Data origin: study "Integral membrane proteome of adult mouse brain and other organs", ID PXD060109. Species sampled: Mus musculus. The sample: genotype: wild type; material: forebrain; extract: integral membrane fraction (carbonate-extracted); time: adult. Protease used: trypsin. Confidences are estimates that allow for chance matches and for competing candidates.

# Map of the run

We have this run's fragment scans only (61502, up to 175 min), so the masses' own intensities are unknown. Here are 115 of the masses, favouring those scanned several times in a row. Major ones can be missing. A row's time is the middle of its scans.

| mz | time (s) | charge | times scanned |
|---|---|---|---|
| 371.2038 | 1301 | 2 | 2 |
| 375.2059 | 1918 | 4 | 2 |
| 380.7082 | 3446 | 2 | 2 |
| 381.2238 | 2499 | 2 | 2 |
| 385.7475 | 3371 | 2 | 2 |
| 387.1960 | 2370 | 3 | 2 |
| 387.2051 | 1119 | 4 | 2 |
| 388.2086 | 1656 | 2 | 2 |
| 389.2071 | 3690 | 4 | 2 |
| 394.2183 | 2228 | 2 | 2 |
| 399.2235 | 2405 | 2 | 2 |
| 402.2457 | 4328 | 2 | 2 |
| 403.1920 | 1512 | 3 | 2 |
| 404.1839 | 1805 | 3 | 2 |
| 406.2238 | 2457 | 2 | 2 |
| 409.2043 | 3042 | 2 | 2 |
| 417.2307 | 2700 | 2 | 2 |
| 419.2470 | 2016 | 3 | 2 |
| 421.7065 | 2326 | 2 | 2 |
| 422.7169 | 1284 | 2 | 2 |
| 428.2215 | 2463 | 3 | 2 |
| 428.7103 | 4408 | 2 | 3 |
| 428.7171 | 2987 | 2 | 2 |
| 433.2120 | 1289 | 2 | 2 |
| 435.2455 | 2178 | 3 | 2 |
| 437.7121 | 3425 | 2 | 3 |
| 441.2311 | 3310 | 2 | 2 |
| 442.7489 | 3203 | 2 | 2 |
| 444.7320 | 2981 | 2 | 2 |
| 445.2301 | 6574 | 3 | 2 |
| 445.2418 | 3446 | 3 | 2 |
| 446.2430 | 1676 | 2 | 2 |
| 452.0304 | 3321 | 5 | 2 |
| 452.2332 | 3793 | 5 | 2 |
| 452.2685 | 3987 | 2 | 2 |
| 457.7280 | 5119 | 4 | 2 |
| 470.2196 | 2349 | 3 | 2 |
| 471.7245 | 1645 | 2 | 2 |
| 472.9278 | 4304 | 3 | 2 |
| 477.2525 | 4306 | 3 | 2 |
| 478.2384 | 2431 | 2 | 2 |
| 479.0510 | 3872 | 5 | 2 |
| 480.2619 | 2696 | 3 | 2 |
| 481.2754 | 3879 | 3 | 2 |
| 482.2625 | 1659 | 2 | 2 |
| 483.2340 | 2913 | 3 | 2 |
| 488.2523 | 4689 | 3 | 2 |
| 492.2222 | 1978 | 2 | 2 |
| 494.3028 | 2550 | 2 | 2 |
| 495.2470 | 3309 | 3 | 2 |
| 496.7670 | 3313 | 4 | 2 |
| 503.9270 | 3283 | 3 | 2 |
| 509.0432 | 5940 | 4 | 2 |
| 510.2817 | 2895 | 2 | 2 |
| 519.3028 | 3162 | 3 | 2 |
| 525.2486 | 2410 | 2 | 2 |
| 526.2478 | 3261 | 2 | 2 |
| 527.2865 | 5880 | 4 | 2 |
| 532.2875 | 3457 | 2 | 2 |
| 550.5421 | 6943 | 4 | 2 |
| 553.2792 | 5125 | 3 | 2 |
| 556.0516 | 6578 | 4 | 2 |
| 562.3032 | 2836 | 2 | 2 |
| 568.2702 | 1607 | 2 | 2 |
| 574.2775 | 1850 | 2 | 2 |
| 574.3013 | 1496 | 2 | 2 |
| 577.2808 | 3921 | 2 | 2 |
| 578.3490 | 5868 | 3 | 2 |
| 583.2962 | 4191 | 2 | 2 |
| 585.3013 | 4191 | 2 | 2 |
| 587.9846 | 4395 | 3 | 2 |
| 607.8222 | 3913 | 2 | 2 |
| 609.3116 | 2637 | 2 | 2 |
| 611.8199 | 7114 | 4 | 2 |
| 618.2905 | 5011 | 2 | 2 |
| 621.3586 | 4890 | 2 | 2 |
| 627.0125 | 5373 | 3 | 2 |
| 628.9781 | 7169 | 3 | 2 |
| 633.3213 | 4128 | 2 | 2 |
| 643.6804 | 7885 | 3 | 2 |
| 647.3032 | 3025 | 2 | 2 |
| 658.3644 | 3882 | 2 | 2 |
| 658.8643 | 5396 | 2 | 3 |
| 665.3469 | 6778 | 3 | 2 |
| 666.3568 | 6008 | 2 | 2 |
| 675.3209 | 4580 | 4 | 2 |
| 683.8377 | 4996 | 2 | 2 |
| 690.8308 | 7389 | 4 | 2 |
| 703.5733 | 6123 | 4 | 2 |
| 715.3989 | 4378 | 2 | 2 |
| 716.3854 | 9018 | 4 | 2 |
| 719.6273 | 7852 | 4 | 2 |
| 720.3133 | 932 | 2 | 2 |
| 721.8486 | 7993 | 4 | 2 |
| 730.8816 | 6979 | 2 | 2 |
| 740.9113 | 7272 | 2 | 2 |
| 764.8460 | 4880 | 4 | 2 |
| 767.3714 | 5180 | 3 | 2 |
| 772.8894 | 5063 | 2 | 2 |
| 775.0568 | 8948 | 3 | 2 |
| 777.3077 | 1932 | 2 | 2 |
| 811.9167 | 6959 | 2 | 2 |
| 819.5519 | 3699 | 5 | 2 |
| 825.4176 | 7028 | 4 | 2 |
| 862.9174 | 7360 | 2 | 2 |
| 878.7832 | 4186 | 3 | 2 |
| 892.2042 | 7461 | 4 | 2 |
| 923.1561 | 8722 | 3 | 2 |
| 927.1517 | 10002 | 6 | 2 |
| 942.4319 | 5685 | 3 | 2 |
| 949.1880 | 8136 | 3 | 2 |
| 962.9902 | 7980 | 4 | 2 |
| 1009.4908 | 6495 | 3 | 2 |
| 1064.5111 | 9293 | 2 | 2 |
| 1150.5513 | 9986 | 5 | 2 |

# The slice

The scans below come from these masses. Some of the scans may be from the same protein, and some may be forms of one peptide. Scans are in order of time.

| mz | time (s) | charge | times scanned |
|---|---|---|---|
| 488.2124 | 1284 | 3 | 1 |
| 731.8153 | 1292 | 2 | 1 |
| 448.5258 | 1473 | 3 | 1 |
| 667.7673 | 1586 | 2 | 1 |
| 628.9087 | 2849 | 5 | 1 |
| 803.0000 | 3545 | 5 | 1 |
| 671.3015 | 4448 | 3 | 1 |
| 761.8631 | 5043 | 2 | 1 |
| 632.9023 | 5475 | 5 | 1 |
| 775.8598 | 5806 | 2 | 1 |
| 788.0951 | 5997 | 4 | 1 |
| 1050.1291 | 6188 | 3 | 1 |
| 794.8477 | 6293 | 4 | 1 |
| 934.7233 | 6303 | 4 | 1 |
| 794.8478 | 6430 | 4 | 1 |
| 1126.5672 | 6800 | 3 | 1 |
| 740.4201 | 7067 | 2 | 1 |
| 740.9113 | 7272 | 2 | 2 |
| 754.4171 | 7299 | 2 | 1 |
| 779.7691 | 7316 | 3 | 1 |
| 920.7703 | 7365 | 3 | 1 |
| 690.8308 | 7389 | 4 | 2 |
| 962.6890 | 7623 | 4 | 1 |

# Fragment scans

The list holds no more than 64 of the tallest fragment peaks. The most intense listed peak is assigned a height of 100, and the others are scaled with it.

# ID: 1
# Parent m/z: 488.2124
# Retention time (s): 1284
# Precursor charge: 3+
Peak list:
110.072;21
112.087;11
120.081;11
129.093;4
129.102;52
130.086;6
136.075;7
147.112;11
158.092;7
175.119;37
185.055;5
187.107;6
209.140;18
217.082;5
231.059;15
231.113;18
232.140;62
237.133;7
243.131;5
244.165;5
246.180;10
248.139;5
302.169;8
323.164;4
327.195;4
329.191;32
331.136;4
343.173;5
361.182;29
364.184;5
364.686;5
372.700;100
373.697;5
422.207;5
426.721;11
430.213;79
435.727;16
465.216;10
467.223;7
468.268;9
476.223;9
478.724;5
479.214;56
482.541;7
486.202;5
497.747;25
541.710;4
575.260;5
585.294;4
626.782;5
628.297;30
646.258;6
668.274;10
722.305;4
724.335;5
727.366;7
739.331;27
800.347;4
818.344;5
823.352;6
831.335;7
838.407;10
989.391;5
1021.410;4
Ions assigned: 175.119 is y1, 232.140 is y2, 361.182 is y3, 668.274 is y5, 831.335 is y6, 989.391 is y8, 476.223 is b8²⁺, 158.092 is y1-NH3, 343.173 is y3-H2O, 486.202 is y8-H2O²⁺, 467.223 is b8-H2O²⁺, 482.541 is precursor-NH3³⁺, 112.087 is imm(R-NH3), 136.075 is imm(Y)
Peptide candidates:
1. KTDEGTYRC[+47.9847]EGR, 0.90
Protein: Neural cell adhesion molecule 1 (Ncam1, P13595)

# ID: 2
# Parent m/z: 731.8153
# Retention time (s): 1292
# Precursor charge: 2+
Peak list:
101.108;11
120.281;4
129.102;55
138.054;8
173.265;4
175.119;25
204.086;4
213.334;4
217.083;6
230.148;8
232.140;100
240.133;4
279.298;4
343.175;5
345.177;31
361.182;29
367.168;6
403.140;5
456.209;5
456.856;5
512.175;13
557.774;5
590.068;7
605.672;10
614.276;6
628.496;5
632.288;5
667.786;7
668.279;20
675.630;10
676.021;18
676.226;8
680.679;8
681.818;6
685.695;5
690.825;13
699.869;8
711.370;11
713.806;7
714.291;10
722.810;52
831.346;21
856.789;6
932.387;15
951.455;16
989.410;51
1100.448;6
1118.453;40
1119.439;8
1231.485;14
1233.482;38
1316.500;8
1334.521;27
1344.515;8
Same neutral mass as scan 1, in a different charge state and at about the same time. Shared peaks include that scan's y1, y2, y3, y5, y6 and y8.
Ions assigned: 175.119 is y1, 232.140 is y2, 361.182 is y3, 512.175 is y4, 668.279 is y5, 831.346 is y6, 932.387 is y7, 989.410 is y8, 1118.453 is y9, 1233.482 is y10, 1334.521 is y11, 230.148 is b2, 345.177 is b3, 632.288 is b6, 951.455 is b8, 1231.485 is b10, 343.175 is y3-H2O, 1100.448 is y9-H2O, 1316.500 is y11-H2O, 456.209 is b4-H2O, 614.276 is b6-H2O, 101.108 is a1, 722.810 is precursor-H2O²⁺, 217.083 is int. TD
Peptide candidates:
1. KTDEGTYRC[+47.9847]EGR, 0.90
Protein: Neural cell adhesion molecule 1 (Ncam1, P13595)

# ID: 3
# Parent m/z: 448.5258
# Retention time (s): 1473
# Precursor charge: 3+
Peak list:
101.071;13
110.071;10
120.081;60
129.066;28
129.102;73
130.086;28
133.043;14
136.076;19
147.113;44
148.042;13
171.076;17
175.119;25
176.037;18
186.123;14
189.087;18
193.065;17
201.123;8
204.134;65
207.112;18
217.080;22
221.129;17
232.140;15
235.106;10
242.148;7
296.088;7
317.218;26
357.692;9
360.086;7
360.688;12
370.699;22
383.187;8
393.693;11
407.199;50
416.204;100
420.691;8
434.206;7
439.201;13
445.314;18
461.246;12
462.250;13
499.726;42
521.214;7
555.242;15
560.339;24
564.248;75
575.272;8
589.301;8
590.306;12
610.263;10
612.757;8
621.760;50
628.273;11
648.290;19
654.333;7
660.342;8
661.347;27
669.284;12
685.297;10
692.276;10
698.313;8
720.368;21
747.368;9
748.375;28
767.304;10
Ions assigned: 175.119 is y1, 232.140 is y2, 521.214 is y4, 420.691 is y6²⁺, 499.726 is y8²⁺, 564.248 is y9²⁺, 621.760 is y10²⁺, 217.080 is b2, 555.242 is y9-H2O²⁺, 612.757 is y10-H2O²⁺, 189.087 is a2, 133.043 is imm(C(cam)), 136.076 is imm(Y)
Peptide candidates:
1. TDEGTYRC[+57.0215]EGR, 0.99
Protein: Neural cell adhesion molecule 1 (Ncam1, P13595)

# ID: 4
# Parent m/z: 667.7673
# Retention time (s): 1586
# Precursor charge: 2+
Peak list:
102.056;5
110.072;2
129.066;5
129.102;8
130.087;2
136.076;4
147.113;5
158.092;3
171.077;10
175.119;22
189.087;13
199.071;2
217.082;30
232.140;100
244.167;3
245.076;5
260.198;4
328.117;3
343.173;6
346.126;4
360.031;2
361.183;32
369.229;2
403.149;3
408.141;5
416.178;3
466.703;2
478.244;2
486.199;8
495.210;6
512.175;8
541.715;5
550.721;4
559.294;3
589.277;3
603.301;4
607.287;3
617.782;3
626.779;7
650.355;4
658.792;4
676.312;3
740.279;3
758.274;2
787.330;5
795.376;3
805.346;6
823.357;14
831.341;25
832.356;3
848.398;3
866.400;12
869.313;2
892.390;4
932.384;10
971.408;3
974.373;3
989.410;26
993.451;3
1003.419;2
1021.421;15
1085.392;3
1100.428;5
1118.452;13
Against scan 3, the neutral mass is about 9.04 Da lighter. Shared peaks include scan 3's b2, y1 and y2. Moved by the same mass, divided by the ion's charge: scan 3's y4 to 512.175, y6²⁺ to 416.178, y8²⁺ to 495.210.
Ions assigned: 175.119 is y1, 232.140 is y2, 361.183 is y3, 512.175 is y4, 831.341 is y6, 416.178 is y6²⁺, 932.384 is y7, 466.703 is y7²⁺, 989.410 is y8, 495.210 is y8²⁺, 1118.452 is y9, 217.082 is b2, 346.126 is b3, 403.149 is b4, 823.357 is b7, 158.092 is y1-NH3, 343.173 is y3-H2O, 971.408 is y8-H2O, 486.199 is y8-H2O²⁺, 550.721 is y9-H2O²⁺, 199.071 is b2-H2O, 328.117 is b3-H2O, 805.346 is b7-H2O, 1085.392 is b9-H2O, 189.087 is a2, 245.076 is int. DE, 478.244 is int. GTYR, 102.056 is imm(E), 136.076 is imm(Y)
Peptide candidates:
1. TDEGTYRC[+47.9847]EGR, 0.90
Protein: Neural cell adhesion molecule 1 (Ncam1, P13595)

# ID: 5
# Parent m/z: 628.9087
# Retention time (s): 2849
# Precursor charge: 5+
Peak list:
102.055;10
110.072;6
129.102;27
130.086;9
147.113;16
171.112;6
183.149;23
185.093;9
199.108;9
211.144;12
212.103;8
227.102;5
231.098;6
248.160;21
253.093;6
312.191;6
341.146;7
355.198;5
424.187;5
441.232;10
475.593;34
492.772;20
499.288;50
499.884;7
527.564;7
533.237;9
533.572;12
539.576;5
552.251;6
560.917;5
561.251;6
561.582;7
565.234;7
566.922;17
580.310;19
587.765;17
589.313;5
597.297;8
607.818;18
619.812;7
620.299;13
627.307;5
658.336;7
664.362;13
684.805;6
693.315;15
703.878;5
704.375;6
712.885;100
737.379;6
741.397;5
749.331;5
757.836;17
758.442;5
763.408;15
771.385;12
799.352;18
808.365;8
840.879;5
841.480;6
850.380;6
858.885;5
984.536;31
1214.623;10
Ions assigned: 147.113 is y1, 248.160 is y2, 758.442 is y7, 984.536 is y9, 492.772 is y9²⁺, 1214.623 is y11, 607.818 is y11²⁺, 664.362 is y12²⁺, 712.885 is y13²⁺, 475.593 is y13³⁺, 763.408 is y14²⁺, 199.108 is b2, 565.234 is b5, 587.765 is b11²⁺, 693.315 is b13²⁺, 757.836 is b14²⁺, 808.365 is b15²⁺, 858.885 is b16²⁺, 129.102 is y1-H2O, 130.086 is y1-NH3, 703.878 is y13-H2O²⁺, 704.375 is y13-NH3²⁺, 684.805 is b13-NH3²⁺, 799.352 is b15-H2O²⁺, 171.112 is a2, 183.149 is int. PL-CO, 211.144 is int. PL, 212.103 is int. PN, 227.102 is int. EP, 231.098 is int. TE, 253.093 is int. HD, 312.191 is int. TPL, 341.146 is int. EPN, 355.198 is int. PEK, 441.232 is int. PLTE, 102.055 is imm(E), 110.072 is imm(H)
Peptide candidates:
1. TPNHDGGKHTEPNETTPLTEPEKGPVETK, 0.90
Protein: a variant or close relative of Neural cell adhesion molecule 1 (Ncam1, P13595)

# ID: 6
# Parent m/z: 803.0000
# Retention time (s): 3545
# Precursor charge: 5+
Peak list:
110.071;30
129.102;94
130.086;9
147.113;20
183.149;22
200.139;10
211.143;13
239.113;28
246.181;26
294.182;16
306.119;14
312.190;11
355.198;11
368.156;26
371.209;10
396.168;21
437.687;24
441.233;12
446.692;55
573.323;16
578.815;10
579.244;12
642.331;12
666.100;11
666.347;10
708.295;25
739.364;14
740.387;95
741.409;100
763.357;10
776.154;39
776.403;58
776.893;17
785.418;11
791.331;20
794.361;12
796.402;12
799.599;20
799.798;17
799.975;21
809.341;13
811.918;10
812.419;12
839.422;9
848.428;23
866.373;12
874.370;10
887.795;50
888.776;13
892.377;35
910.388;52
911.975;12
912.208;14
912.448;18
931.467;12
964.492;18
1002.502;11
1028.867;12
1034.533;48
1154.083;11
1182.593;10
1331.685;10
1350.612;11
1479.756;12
Ions assigned: 147.113 is y1, 246.181 is y2, 573.323 is y5, 741.409 is y7, 371.209 is y7²⁺, 578.815 is y11²⁺, 1479.756 is y14, 740.387 is y14²⁺, 848.428 is y16²⁺, 642.331 is y18³⁺, 1154.083 is y22²⁺, 812.419 is y23³⁺, 887.795 is y25³⁺, 964.492 is y27³⁺, 1034.533 is y29³⁺, 239.113 is b2, 368.156 is b3, 579.244 is b5, 708.295 is b6, 809.341 is b7, 910.388 is b8, 1350.612 is b12, 129.102 is y1-H2O, 130.086 is y1-NH3, 796.402 is y15-NH3²⁺, 839.422 is y16-H2O²⁺, 791.331 is b7-H2O, 396.168 is b7-H2O²⁺, 892.377 is b8-H2O, 446.692 is b8-H2O²⁺, 799.599 is precursor-NH3⁵⁺, 183.149 is int. PL-CO, 200.139 is int. AK, 211.143 is int. PL, 294.182 is int. TPL-H2O, 312.190 is int. TPL, 355.198 is int. PEK, 441.233 is int. PLTE, 110.071 is imm(H), 799.798 is precursor-NH3⁵⁺ isotope
Peptide candidates:
1. HTEPNETTPLTEPEKGPVETKSEPPESEAKPAPTEVK, 0.99
Protein: a variant or close relative of Neural cell adhesion molecule 1 (Ncam1, P13595)

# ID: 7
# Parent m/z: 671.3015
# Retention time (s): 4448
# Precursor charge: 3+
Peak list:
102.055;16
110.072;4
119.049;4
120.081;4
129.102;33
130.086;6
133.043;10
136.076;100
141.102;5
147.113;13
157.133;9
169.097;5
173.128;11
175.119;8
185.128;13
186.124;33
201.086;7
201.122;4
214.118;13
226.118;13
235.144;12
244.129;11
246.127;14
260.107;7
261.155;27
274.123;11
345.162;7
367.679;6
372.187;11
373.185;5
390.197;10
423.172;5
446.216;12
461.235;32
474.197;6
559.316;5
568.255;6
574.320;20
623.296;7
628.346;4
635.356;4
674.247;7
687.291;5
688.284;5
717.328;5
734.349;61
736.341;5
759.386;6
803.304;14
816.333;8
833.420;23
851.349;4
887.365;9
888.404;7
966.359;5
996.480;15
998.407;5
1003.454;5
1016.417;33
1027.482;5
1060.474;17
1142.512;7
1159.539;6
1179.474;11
Ions assigned: 147.113 is y1, 261.155 is y2, 390.197 is y3, 461.235 is y4, 574.320 is y5, 734.349 is y6, 367.679 is y6²⁺, 833.420 is y7, 996.480 is y8, 214.118 is b2, 687.291 is b6, 816.333 is b7, 887.365 is b8, 1016.417 is b9, 1179.474 is b10, 129.102 is y1-H2O, 130.086 is y1-NH3, 244.129 is y2-NH3, 372.187 is y3-H2O, 717.328 is y6-NH3, 998.407 is b9-H2O, 186.124 is a2, 157.133 is int. IA-CO, 185.128 is int. IA, 201.086 is int. EA, 246.127 is int. C[+57.0215]I-CO, 260.107 is int. VC[+57.0215], 274.123 is int. C[+57.0215]I, 423.172 is int. YVC[+57.0215], 102.055 is imm(E), 133.043 is imm(C(cam)), 136.076 is imm(Y)
Peptide candidates:
1. NVDKN[+0.9840]DEAEYVC[+57.0215]IAENK, 0.85
2. N[+0.9840]VDKNDEAEYVC[+57.0215]IAENK, 0.10
Protein: Neural cell adhesion molecule 1 (Ncam1, P13595)

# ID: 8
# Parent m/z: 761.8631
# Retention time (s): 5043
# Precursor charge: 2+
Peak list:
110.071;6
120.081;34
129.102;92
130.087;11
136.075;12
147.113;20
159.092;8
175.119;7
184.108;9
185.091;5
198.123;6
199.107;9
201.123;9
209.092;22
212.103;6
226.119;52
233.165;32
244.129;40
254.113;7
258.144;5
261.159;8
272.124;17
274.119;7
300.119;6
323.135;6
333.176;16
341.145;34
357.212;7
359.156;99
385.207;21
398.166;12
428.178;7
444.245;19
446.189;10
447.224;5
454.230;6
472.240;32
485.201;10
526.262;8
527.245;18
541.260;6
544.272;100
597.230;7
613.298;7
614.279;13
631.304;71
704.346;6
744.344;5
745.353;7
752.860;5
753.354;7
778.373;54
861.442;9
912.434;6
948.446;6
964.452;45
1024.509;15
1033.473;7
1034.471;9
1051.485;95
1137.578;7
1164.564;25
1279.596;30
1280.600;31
Ions assigned: 147.113 is y1, 333.176 is y3, 447.224 is y4, 544.272 is y5, 631.304 is y6, 778.373 is y7, 964.452 is y8, 1051.485 is y9, 1164.564 is y10, 1279.596 is y11, 704.346 is y12²⁺, 244.129 is b2, 359.156 is b3, 472.240 is b4, 745.353 is b6, 129.102 is y1-H2O, 130.087 is y1-NH3, 258.144 is y2-H2O, 526.262 is y5-H2O, 527.245 is y5-NH3, 613.298 is y6-H2O, 614.279 is y6-NH3, 1033.473 is y9-H2O, 226.119 is b2-H2O, 341.145 is b3-H2O, 454.230 is b4-H2O, 541.260 is b5-H2O, 444.245 is a4, 752.860 is precursor-H2O²⁺, 753.354 is precursor-NH3²⁺, 184.108 is int. PN-CO, 185.091 is int. SP, 201.123 is int. IS, 212.103 is int. PN, 274.119 is int. SW, 357.212 is int. KDI, 398.166 is int. PNGE, 120.081 is imm(F), 159.092 is imm(W), 1034.471 is y9-H2O isotope, 1280.600 is y11 isotope
Peptide candidates:
1. DKDISWFSPNGEK, 0.99
Protein: Neural cell adhesion molecule 1 (Ncam1, P13595)

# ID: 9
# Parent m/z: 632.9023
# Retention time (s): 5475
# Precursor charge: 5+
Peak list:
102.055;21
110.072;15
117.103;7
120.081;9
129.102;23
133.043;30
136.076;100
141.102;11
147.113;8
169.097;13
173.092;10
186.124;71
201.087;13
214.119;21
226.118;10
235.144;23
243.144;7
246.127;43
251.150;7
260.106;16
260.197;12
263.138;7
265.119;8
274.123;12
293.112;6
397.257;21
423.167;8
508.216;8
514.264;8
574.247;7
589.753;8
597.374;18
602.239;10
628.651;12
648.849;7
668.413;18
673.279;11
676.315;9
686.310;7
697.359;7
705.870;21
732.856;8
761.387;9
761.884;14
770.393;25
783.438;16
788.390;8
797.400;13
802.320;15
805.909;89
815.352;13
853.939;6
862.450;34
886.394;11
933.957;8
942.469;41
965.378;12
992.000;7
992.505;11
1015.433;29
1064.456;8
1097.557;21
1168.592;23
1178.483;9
Ions assigned: 147.113 is y1, 260.197 is y2, 397.257 is y3, 597.374 is y5, 668.413 is y6, 783.438 is y7, 1097.557 is y10, 1168.592 is y11, 648.849 is y12²⁺, 705.870 is y13²⁺, 770.393 is y14²⁺, 805.909 is y15²⁺, 862.450 is y16²⁺, 942.469 is y17²⁺, 628.651 is y17³⁺, 992.000 is y18²⁺, 214.119 is b2, 686.310 is b6, 815.352 is b7, 886.394 is b8, 1015.433 is b9, 508.216 is b9²⁺, 1178.483 is b10, 589.753 is b10²⁺, 129.102 is y1-H2O, 697.359 is y13-NH3²⁺, 761.387 is y14-H2O²⁺, 761.884 is y14-NH3²⁺, 797.400 is y15-NH3²⁺, 853.939 is y16-NH3²⁺, 933.957 is y17-NH3²⁺, 186.124 is a2, 173.092 is int. EA-CO, 201.087 is int. EA, 235.144 is int. YV-CO, 243.144 is int. KN, 246.127 is int. C[+57.0215]I-CO, 251.150 is int. IH, 260.106 is int. VC[+57.0215], 263.138 is int. YV, 265.119 is int. EY-CO, 274.123 is int. C[+57.0215]I, 293.112 is int. EY, 423.167 is int. YVC[+57.0215], 102.055 is imm(E), 110.072 is imm(H), 133.043 is imm(C(cam)), 136.076 is imm(Y), 992.505 is y18²⁺ isotope
Peptide candidates:
1. NVDKNDEAEYVC[+57.0215]IAENKAGEQDASIHLK, 0.99
Protein: Neural cell adhesion molecule 1 (Ncam1, P13595)

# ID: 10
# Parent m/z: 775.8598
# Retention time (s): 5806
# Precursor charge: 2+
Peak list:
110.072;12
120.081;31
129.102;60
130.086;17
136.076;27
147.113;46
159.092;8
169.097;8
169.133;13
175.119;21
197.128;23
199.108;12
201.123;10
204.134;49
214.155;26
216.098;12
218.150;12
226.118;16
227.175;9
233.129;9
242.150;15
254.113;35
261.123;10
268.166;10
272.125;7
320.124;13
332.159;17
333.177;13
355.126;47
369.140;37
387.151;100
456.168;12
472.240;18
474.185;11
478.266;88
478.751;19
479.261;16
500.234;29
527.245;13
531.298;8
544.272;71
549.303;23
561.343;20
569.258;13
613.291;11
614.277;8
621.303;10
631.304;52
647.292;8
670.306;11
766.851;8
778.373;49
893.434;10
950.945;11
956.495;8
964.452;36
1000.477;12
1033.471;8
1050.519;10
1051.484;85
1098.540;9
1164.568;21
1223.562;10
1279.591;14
Compared with scan 8, the neutral mass is about 27.99 Da heavier. Shared peaks include that scan's y3, y5, y6, y7, y8, y9, y10 and y11. Shifted by that mass: scan 8's b2 to 272.125, b3 to 387.151, b4 to 500.234.
Ions assigned: 147.113 is y1, 333.177 is y3, 544.272 is y5, 631.304 is y6, 778.373 is y7, 964.452 is y8, 1051.484 is y9, 1164.568 is y10, 1279.591 is y11, 272.125 is b2, 387.151 is b3, 500.234 is b4, 129.102 is y1-H2O, 130.086 is y1-NH3, 527.245 is y5-NH3, 613.291 is y6-H2O, 614.277 is y6-NH3, 1033.471 is y9-H2O, 254.113 is b2-H2O, 369.140 is b3-H2O, 569.258 is b5-H2O, 472.240 is a4, 766.851 is precursor-H2O²⁺, 201.123 is int. IS, 332.159 is int. FSP, 120.081 is imm(F), 159.092 is imm(W)
Peptide candidates:
1. [+27.9949]-DKDISWFSPNGEK, 0.70
2. DK[+27.9949]DISWFSPNGEK, 0.15
Protein: Neural cell adhesion molecule 1 (Ncam1, P13595)

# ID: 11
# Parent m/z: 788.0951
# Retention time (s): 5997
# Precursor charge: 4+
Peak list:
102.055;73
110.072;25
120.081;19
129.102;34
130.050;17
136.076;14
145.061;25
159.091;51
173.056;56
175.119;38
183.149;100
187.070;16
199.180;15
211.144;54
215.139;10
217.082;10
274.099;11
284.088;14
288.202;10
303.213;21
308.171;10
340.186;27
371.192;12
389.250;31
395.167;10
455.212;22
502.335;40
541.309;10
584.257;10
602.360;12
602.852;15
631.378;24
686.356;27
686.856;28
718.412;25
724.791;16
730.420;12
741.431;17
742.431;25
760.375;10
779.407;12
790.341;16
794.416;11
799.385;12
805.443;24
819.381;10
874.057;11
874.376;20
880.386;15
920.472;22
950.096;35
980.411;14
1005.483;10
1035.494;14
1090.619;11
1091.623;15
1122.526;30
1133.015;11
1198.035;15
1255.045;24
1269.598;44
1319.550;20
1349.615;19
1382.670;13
Ions assigned: 175.119 is y1, 288.202 is y2, 389.250 is y3, 502.335 is y4, 631.378 is y5, 718.412 is y6, 805.443 is y7, 920.472 is y8, 1035.494 is y9, 1122.526 is y10, 1269.598 is y11, 1382.670 is y12, 760.375 is y13²⁺, 1133.015 is y19²⁺, 1255.045 is y21²⁺, 950.096 is y24³⁺, 173.056 is b2, 284.088 is b3-H2O, 145.061 is a2, 340.186 is int. EPI, 455.212 is int. PIEN[+0.9840], 584.257 is int. PIEN[+0.9840]E, 102.055 is imm(E), 110.072 is imm(H), 120.081 is imm(F)
Peptide candidates:
1. DGEPIEN[+0.9840]EEEDDEKHIFSDDSSELTIR, 0.90
Protein: Neural cell adhesion molecule 1 (Ncam1, P13595)

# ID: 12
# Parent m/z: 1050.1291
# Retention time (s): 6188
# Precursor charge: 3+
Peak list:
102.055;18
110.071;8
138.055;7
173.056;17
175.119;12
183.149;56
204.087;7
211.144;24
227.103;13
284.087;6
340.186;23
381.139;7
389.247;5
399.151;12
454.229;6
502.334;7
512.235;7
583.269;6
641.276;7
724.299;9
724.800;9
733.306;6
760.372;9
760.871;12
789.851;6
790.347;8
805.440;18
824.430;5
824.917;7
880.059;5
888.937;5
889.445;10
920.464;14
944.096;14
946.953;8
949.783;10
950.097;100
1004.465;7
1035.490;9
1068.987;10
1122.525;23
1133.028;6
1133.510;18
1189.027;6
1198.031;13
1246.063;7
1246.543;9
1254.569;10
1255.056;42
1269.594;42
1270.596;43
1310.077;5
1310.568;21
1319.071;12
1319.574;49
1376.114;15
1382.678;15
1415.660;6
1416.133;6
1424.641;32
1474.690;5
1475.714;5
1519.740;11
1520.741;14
Against scan 11, the neutral mass is about 0.99 Da lighter. Recurring here: that scan's y4, y7, y8, y9, y10, y11, y12 and y13²⁺.
Ions assigned: 175.119 is y1, 389.247 is y3, 502.334 is y4, 805.440 is y7, 920.464 is y8, 1035.490 is y9, 1122.525 is y10, 1269.594 is y11, 1382.678 is y12, 1519.740 is y13, 760.372 is y13²⁺, 888.937 is y15²⁺, 1319.071 is y22²⁺, 173.056 is b2, 399.151 is b4, 512.235 is b5, 641.276 is b6, 1189.027 is y20-NH3²⁺, 1310.077 is y22-H2O²⁺, 1310.568 is y22-NH3²⁺, 284.087 is b3-H2O, 381.139 is b4-H2O, 340.186 is int. EPI, 454.229 is int. PIEN, 583.269 is int. PIENE, 102.055 is imm(E), 110.071 is imm(H), 760.871 is y13²⁺ isotope, 889.445 is y15²⁺ isotope, 1270.596 is y11 isotope, 1520.741 is y13 isotope
Peptide candidates:
1. DGEPIENEEEDDEKHIFSDDSSELTIR, 0.99
Protein: Neural cell adhesion molecule 1 (Ncam1, P13595)

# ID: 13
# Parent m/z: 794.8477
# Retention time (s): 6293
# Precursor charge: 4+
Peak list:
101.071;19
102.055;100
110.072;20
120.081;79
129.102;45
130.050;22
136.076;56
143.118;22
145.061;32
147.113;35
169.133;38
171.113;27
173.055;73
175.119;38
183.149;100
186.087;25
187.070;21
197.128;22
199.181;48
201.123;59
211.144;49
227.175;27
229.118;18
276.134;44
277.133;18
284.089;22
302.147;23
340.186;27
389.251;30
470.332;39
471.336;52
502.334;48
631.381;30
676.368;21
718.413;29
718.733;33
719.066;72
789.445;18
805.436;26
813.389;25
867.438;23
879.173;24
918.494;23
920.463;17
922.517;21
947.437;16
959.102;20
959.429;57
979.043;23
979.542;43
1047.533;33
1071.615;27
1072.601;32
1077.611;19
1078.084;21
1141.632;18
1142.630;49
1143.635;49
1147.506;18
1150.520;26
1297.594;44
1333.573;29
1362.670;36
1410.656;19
Ions assigned: 175.119 is y1, 389.251 is y3, 502.334 is y4, 631.381 is y5, 718.413 is y6, 805.436 is y7, 920.463 is y8, 1150.520 is y10, 1297.594 is y11, 1410.656 is y12, 959.102 is y24³⁺, 173.055 is b2, 284.089 is b3-H2O, 145.061 is a2, 340.186 is int. EPI, 102.055 is imm(E), 110.072 is imm(H), 120.081 is imm(F), 959.429 is y24³⁺ isotope
Peptide candidates:
1. DGEPIENEEEDDEKHIFS[+27.9949]DDSSELTIR, 0.40
Protein: Neural cell adhesion molecule 1 (Ncam1, P13595), if the peptide is right

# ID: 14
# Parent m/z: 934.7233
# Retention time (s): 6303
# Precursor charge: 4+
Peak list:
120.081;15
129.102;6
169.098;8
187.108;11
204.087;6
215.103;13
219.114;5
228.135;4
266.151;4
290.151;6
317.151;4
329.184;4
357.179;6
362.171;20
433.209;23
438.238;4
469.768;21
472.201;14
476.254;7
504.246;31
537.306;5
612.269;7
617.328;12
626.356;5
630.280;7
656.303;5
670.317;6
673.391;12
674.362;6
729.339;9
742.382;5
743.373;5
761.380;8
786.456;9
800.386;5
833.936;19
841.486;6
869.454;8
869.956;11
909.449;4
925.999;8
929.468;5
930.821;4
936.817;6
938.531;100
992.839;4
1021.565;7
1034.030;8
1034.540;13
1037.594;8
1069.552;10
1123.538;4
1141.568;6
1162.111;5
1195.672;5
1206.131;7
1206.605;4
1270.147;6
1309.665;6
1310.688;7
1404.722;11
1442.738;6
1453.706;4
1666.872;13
Ions assigned: 673.391 is y6, 841.486 is y8, 938.531 is y9, 469.768 is y9²⁺, 1037.594 is y10, 1195.672 is y12, 1310.688 is y13, 1666.872 is y17, 833.936 is y17²⁺, 869.454 is y18²⁺, 925.999 is y19²⁺, 1034.030 is y21²⁺, 1069.552 is y22²⁺, 1162.111 is y24²⁺, 215.103 is b2, 362.171 is b3, 433.209 is b4, 504.246 is b5, 617.328 is b6, 674.362 is b7, 761.380 is b8, 929.468 is b10, 129.102 is y1-H2O, 743.373 is b8-H2O, 187.108 is a2, 476.254 is a5, 169.098 is int. PA, 219.114 is int. FA, 266.151 is int. PAP, 290.151 is int. FAA, 329.184 is int. ALGS, 357.179 is int. APST, 438.238 is int. PAPAT, 472.201 is int. PSTAD, 120.081 is imm(F), 869.956 is y18²⁺ isotope, 1034.540 is y21²⁺ isotope
Peptide candidates:
1. DVFAALGSPAPATGASGQASELAPSTADSAVPPAPAKTEK, 0.99
Protein: a variant or close relative of Neural cell adhesion molecule 1 (Ncam1, P13595)

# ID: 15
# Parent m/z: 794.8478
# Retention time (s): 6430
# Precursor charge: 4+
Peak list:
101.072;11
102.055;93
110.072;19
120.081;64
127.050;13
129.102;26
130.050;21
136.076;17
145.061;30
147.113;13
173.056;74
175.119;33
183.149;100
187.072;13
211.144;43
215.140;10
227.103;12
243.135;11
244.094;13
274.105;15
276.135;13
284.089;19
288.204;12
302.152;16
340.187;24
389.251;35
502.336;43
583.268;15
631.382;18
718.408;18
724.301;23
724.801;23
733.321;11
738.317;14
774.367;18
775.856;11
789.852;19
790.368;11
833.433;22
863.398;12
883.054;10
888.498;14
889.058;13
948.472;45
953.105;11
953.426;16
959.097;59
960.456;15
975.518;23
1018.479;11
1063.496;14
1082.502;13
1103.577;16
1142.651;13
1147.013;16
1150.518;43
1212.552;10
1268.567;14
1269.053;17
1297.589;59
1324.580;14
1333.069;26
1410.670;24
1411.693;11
Relative to scan 12, this peptide measures about 28.00 Da heavier. Recurring here: that scan's b2, y1, y3 and y4. Shifted by that mass: that scan's y7 to 833.433, y8 to 948.472, y9 to 1063.496, y10 to 1150.518, y11 to 1297.589.
Ions assigned: 175.119 is y1, 288.204 is y2, 389.251 is y3, 502.336 is y4, 631.382 is y5, 718.408 is y6, 833.433 is y7, 948.472 is y8, 1063.496 is y9, 1150.518 is y10, 1297.589 is y11, 1410.670 is y12, 774.367 is y13²⁺, 960.456 is y16²⁺, 1082.502 is y18²⁺, 1147.013 is y19²⁺, 1268.567 is y21²⁺, 1333.069 is y22²⁺, 889.058 is y22³⁺, 959.097 is y24³⁺, 173.056 is b2, 1324.580 is y22-NH3²⁺, 284.089 is b3-H2O, 145.061 is a2, 274.105 is a3, 183.149 is int. PI-CO, 187.072 is int. GE, 211.144 is int. PI, 215.140 is int. LT, 227.103 is int. EP, 243.135 is int. IE, 244.094 is int. EN, 340.187 is int. EPI, 102.055 is imm(E), 110.072 is imm(H), 120.081 is imm(F)
Peptide candidates:
1. DGEPIENEEEDDEKHIFSDDS[+27.9949]SELTIR, 0.85
Protein: Neural cell adhesion molecule 1 (Ncam1, P13595)

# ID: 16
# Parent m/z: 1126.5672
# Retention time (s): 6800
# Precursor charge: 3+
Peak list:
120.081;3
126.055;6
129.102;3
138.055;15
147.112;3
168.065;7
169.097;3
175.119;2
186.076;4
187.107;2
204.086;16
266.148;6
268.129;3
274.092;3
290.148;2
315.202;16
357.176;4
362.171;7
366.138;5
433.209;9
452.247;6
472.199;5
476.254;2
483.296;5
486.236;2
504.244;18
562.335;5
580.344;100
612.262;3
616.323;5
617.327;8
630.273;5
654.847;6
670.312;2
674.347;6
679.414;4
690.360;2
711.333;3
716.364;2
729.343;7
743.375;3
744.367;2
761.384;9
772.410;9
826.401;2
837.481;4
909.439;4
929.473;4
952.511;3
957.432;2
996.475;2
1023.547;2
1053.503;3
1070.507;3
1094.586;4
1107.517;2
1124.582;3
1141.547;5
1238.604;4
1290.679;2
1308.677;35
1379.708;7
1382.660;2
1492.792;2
Compared with scan 14, the neutral mass is about 358.18 Da lighter. Recurring here: that scan's b3, b4, b5, b6, b7, b8 and b10. Shifted by that mass: that scan's y6 to 315.202 (y3 here), y8 to 483.296 (y5 here), y9 to 580.344 (y6 here), y10 to 679.414 (y7 here), y12 to 837.481 (y9 here).
Ions assigned: 147.112 is y1, 315.202 is y3, 483.296 is y5, 580.344 is y6, 679.414 is y7, 837.481 is y9, 952.511 is y10, 1023.547 is y11, 1124.582 is y12, 1308.677 is y14, 654.847 is y14²⁺, 1379.708 is y15, 690.360 is y15²⁺, 1492.792 is y16, 362.171 is b3, 433.209 is b4, 504.244 is b5, 617.327 is b6, 674.347 is b7, 761.384 is b8, 929.473 is b10, 129.102 is y1-H2O, 1290.679 is y14-H2O, 486.236 is b5-H2O, 743.375 is b8-H2O, 187.107 is a2, 169.097 is int. PA, 266.148 is int. PAP, 290.148 is int. FAA, 357.176 is int. APST, 120.081 is imm(F)
Peptide candidates:
1. DVFAALGSPAPATGASGQASELAPSTADSAVPPAPAK, 0.99
Protein: a variant or close relative of Neural cell adhesion molecule 1 (Ncam1, P13595)

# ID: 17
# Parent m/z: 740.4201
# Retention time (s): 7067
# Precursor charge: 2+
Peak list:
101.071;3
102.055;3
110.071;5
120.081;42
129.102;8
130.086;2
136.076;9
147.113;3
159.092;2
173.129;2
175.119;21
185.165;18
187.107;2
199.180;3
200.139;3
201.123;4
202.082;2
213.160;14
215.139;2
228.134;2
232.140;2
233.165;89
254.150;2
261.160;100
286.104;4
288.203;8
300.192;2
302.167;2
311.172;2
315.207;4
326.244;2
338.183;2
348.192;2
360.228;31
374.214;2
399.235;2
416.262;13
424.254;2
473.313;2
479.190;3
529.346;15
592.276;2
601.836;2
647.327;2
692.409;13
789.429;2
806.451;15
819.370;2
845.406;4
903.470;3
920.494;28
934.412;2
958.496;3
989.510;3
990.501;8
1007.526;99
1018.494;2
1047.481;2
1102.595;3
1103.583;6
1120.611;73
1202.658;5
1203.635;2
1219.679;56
Ions assigned: 175.119 is y1, 288.203 is y2, 416.262 is y3, 529.346 is y4, 692.409 is y5, 806.451 is y6, 920.494 is y7, 1007.526 is y8, 1120.611 is y9, 1219.679 is y10, 261.160 is b2, 360.228 is b3, 473.313 is b4, 399.235 is y3-NH3, 789.429 is y6-NH3, 903.470 is y7-NH3, 989.510 is y8-H2O, 990.501 is y8-NH3, 1102.595 is y9-H2O, 1103.583 is y9-NH3, 1202.658 is y10-NH3, 601.836 is y10-NH3²⁺, 233.165 is a2, 173.129 is int. LS-CO, 185.165 is int. IV-CO, 201.123 is int. LS, 202.082 is int. SN, 213.160 is int. IV, 300.192 is int. VLS, 326.244 is int. IVL, 479.190 is int. SNNY, 101.071 is imm(Q), 120.081 is imm(F), 136.076 is imm(Y)
Peptide candidates:
1. FIVLSNNYLQIR, 0.99
Protein: Neural cell adhesion molecule 1 (Ncam1, P13595)

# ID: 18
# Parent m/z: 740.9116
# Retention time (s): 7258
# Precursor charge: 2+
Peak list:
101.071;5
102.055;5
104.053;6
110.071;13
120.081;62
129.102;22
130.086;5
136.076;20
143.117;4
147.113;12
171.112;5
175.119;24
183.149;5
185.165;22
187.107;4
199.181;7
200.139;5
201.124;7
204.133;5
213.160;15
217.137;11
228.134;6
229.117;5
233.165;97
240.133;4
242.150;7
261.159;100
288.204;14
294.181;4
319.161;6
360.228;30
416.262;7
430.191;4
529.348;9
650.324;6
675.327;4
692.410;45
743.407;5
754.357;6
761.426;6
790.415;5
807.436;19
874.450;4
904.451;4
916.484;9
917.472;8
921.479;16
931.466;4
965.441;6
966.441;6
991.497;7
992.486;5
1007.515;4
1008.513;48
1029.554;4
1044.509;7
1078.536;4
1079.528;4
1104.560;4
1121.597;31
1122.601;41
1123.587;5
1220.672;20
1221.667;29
Compared with scan 17, this peptide measures about 0.98 Da heavier. The peaks in common include that scan's b2, b3, y1, y2, y3, y4 and y5. Moved by the same mass: that scan's y6 to 807.436, y7 to 921.479, y8 to 1008.513, y9 to 1121.597, y10 to 1220.672.
Ions assigned: 175.119 is y1, 288.204 is y2, 416.262 is y3, 529.348 is y4, 692.410 is y5, 807.436 is y6, 921.479 is y7, 1008.513 is y8, 1121.597 is y9, 1220.672 is y10, 261.159 is b2, 360.228 is b3, 790.415 is y6-NH3, 904.451 is y7-NH3, 1104.560 is y9-NH3, 233.165 is a2, 185.165 is int. IV-CO, 201.124 is int. LS, 213.160 is int. IV, 242.150 is int. LQ, 430.191 is int. LSNN[+0.9840], 101.071 is imm(Q), 120.081 is imm(F), 136.076 is imm(Y), 1122.601 is y9 isotope, 1221.667 is y10 isotope
Peptide candidates:
1. FIVLSNN[+0.9840]YLQIR, 0.99
Protein: Neural cell adhesion molecule 1 (Ncam1, P13595)

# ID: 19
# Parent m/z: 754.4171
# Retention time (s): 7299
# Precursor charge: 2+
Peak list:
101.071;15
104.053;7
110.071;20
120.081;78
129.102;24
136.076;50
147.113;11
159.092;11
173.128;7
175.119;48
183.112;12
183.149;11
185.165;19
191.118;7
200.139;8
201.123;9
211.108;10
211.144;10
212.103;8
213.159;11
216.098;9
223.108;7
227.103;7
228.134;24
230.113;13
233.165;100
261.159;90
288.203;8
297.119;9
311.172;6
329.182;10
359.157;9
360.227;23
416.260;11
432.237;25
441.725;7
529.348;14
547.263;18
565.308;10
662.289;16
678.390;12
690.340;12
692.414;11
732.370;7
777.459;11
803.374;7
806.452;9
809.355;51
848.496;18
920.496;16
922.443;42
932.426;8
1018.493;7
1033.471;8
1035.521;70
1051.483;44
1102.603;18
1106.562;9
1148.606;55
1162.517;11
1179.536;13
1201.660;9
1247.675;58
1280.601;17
Against scan 17, this peptide measures about 27.99 Da heavier. Shared peaks include scan 17's b3, y1, y2, y3, y4, y5, y6 and y7. Moved by the same mass: scan 17's y8 to 1035.521, y9 to 1148.606, y10 to 1247.675.
Ions assigned: 175.119 is y1, 288.203 is y2, 416.260 is y3, 529.348 is y4, 692.414 is y5, 806.452 is y6, 920.496 is y7, 1035.521 is y8, 1148.606 is y9, 1247.675 is y10, 261.159 is b2, 360.227 is b3, 1018.493 is y8-NH3, 233.165 is a2, 185.165 is int. IV-CO, 213.159 is int. IV, 101.071 is imm(Q), 120.081 is imm(F), 136.076 is imm(Y)
Peptide candidates:
1. FIVLS[+27.9949]NNYLQIR, 0.90
Protein: Neural cell adhesion molecule 1 (Ncam1, P13595)

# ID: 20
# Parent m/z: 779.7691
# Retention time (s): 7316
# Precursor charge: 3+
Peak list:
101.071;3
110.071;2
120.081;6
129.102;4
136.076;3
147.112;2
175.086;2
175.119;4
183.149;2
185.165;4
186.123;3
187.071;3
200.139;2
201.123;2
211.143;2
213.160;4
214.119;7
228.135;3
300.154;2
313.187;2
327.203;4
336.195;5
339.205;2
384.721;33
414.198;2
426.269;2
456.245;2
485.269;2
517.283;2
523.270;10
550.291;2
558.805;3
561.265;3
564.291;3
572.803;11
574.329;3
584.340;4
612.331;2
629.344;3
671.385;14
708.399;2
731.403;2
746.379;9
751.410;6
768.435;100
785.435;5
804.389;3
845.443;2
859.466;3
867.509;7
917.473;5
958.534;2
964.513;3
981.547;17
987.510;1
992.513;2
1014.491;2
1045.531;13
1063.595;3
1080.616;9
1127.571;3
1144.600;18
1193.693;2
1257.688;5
Ions assigned: 175.119 is y1, 574.329 is y5, 671.385 is y6, 336.195 is y6²⁺, 768.435 is y7, 384.721 is y7²⁺, 867.509 is y8, 981.547 is y9, 1080.616 is y10, 1193.693 is y11, 187.071 is b2, 300.154 is b3, 414.198 is b4, 561.265 is b5, 804.389 is b7, 917.473 is b8, 1045.531 is b9, 523.270 is b9²⁺, 1144.600 is b10, 572.803 is b10²⁺, 1257.688 is b11, 629.344 is b11²⁺, 785.435 is b14²⁺, 751.410 is y7-NH3, 964.513 is y9-NH3, 1063.595 is y10-NH3, 1127.571 is b10-NH3, 564.291 is b10-NH3²⁺, 185.165 is int. VI-CO, 186.123 is int. VN-CO, 200.139 is int. IN-CO, 201.123 is int. TV, 213.160 is int. VI, 214.119 is int. VN, 228.135 is int. IN, 313.187 is int. VNV, 327.203 is int. IVN, 426.269 is int. VIVN, 456.245 is int. DIQV, 485.269 is int. KDIQ, 101.071 is imm(Q), 120.081 is imm(F)
Peptide candidates:
1. GEINFKDIQVIVNVPPTVQAR, 0.99
Protein: Neural cell adhesion molecule 1 (Ncam1, P13595)

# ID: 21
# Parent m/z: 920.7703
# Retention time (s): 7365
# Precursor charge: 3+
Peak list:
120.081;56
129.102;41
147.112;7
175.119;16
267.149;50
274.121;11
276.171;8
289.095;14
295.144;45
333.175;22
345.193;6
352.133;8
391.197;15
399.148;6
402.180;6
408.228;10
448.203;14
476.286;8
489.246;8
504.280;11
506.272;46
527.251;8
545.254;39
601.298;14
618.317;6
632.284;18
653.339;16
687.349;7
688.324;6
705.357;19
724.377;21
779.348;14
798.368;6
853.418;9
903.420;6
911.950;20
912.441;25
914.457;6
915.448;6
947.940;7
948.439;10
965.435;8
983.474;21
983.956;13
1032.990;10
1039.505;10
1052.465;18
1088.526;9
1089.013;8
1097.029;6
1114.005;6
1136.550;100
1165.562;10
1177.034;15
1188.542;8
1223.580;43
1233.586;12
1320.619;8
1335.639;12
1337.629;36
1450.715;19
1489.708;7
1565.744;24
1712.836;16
Ions assigned: 147.112 is y1, 333.175 is y3, 448.203 is y4, 545.254 is y5, 632.284 is y6, 779.348 is y7, 965.435 is y8, 1052.465 is y9, 1165.562 is y10, 947.940 is y17²⁺, 983.474 is y18²⁺, 1032.990 is y19²⁺, 1097.029 is y20²⁺, 1177.034 is y21²⁺, 1233.586 is y22²⁺, 295.144 is b2, 408.228 is b3, 798.368 is b14²⁺, 129.102 is y1-H2O, 527.251 is y5-H2O, 853.418 is y15-NH3²⁺, 1088.526 is y20-NH3²⁺, 267.149 is a2, 399.148 is int. PN[+0.9840]GE, 402.180 is int. LC[+57.0215]Q, 120.081 is imm(F), 948.439 is y17²⁺ isotope
Peptide candidates:
1. FFLC[+57.0215]QVAGDAKDKDISWFSPN[+0.9840]GEK, 0.99
Protein: Neural cell adhesion molecule 1 (Ncam1, P13595)

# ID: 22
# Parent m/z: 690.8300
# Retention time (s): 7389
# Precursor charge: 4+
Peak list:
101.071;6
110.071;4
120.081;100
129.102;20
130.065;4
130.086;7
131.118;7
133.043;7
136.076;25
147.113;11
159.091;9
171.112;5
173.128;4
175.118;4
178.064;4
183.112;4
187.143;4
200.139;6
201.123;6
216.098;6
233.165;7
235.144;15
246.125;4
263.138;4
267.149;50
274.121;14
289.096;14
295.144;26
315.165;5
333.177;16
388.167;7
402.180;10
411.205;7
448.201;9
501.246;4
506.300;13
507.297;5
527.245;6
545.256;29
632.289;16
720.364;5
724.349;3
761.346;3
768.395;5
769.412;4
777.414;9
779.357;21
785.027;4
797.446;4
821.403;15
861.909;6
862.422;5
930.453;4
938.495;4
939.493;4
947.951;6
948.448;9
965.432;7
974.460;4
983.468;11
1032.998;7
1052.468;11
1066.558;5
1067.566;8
Same neutral mass as scan 21, in a different charge state and at about the same time. The peaks in common include scan 21's y5, y6, y7, y8, y9, y17²⁺, y18²⁺ and y19²⁺.
Ions assigned: 147.113 is y1, 333.177 is y3, 448.201 is y4, 545.256 is y5, 632.289 is y6, 779.357 is y7, 965.432 is y8, 1052.468 is y9, 947.951 is y17²⁺, 983.468 is y18²⁺, 1032.998 is y19²⁺, 785.027 is y21³⁺, 295.144 is b2, 129.102 is y1-H2O, 130.086 is y1-NH3, 315.165 is y3-H2O, 527.245 is y5-H2O, 761.346 is y7-H2O, 974.460 is y18-H2O²⁺, 267.149 is a2, 171.112 is int. VA, 173.128 is int. IS-CO, 183.112 is int. IS-H2O, 200.139 is int. AK, 201.123 is int. IS, 246.125 is int. LC[+57.0215]-CO, 274.121 is int. LC[+57.0215], 289.096 is int. C[+57.0215]Q, 388.167 is int. C[+57.0215]QV, 402.180 is int. LC[+57.0215]Q, 501.246 is int. LC[+57.0215]QV, 101.071 is imm(Q), 120.081 is imm(F), 133.043 is imm(C(cam)), 159.091 is imm(W), 948.448 is y17²⁺ isotope
Peptide candidates:
1. FFLC[+57.0215]QVAGDAKDKDISWFSPN[+0.9840]GEK, 0.99
Protein: Neural cell adhesion molecule 1 (Ncam1, P13595)

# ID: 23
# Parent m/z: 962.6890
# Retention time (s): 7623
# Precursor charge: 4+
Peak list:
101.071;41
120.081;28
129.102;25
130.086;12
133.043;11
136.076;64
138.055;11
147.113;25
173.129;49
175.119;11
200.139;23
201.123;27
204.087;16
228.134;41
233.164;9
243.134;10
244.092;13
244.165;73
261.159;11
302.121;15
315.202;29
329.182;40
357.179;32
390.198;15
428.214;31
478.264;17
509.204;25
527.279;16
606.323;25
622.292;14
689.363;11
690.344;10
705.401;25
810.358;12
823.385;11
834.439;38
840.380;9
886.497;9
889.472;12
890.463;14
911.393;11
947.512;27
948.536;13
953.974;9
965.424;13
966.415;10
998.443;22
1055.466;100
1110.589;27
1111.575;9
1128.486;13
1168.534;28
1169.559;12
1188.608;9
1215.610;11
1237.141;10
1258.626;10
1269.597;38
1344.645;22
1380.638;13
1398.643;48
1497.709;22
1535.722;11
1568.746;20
Ions assigned: 147.113 is y1, 244.165 is y2, 315.202 is y3, 478.264 is y4, 606.323 is y5, 705.401 is y6, 834.439 is y7, 947.512 is y8, 1110.589 is y9, 1344.645 is y11, 201.123 is b2, 329.182 is b3, 965.424 is b9, 1128.486 is b10, 129.102 is y1-H2O, 130.086 is y1-NH3, 173.129 is a2, 244.092 is int. DAG, 357.179 is int. EVQ, 101.071 is imm(Q), 133.043 is imm(C(cam)), 136.076 is imm(Y)
Peptide candidates:
1. SIQYTDAGEYIC[+57.0215]TASNTIGQDSQSM[+15.9949]YLEVQYAPK, 0.90
Protein: a variant or close relative of Neural cell adhesion molecule 1 (Ncam1, P13595)

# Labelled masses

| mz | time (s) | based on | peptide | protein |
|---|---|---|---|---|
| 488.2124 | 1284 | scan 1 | KTDEGTYRC[+47.9847]EGR | Ncam1 |
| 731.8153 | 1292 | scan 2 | KTDEGTYRC[+47.9847]EGR | Ncam1 |
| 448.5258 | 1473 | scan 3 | TDEGTYRC[+57.0215]EGR | Ncam1 |
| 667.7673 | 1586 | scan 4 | TDEGTYRC[+47.9847]EGR | Ncam1 |
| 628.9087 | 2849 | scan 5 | TPNHDGGKHTEPNETTPLTEPEKGPVETK | a variant or close relative of Ncam1 |
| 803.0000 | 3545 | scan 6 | HTEPNETTPLTEPEKGPVETKSEPPESEAKPAPTEVK | a variant or close relative of Ncam1 |
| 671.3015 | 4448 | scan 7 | NVDKN[+0.9840]DEAEYVC[+57.0215]IAENK (site uncertain) | Ncam1 |
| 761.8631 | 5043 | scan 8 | DKDISWFSPNGEK | Ncam1 |
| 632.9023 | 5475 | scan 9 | NVDKNDEAEYVC[+57.0215]IAENKAGEQDASIHLK | Ncam1 |
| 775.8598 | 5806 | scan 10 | [+27.9949]-DKDISWFSPNGEK (site uncertain) | Ncam1 |
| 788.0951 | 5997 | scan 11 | DGEPIEN[+0.9840]EEEDDEKHIFSDDSSELTIR | Ncam1 |
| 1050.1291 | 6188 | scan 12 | DGEPIENEEEDDEKHIFSDDSSELTIR | Ncam1 |
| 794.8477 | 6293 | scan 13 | DGEPIENEEEDDEKHIFS[+27.9949]DDSSELTIR (only a guess) | Ncam1, if the peptide is right |
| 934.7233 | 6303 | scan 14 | DVFAALGSPAPATGASGQASELAPSTADSAVPPAPAKTEK | a variant or close relative of Ncam1 |
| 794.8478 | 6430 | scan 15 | DGEPIENEEEDDEKHIFSDDS[+27.9949]SELTIR | Ncam1 |
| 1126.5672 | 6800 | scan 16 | DVFAALGSPAPATGASGQASELAPSTADSAVPPAPAK | a variant or close relative of Ncam1 |
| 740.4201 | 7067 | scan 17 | FIVLSNNYLQIR | Ncam1 |
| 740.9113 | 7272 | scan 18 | FIVLSNN[+0.9840]YLQIR | Ncam1 |
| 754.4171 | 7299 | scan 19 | FIVLS[+27.9949]NNYLQIR | Ncam1 |
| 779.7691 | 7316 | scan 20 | GEINFKDIQVIVNVPPTVQAR | Ncam1 |
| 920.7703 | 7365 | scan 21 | FFLC[+57.0215]QVAGDAKDKDISWFSPN[+0.9840]GEK | Ncam1 |
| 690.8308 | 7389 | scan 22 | FFLC[+57.0215]QVAGDAKDKDISWFSPN[+0.9840]GEK | Ncam1 |
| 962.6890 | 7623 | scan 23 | SIQYTDAGEYIC[+57.0215]TASNTIGQDSQSM[+15.9949]YLEVQYAPK | a variant or close relative of Ncam1 |

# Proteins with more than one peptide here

- Scans 1, 2, 3, 4, 5, 6, 7, 8, 9, 10, 11, 12, 14, 15, 16, 17, 18, 19, 20, 21, 22 and 23: 14 peptides of Neural cell adhesion molecule 1 (Ncam1, P13595) or of its close relatives. Scan 13 may belong here too.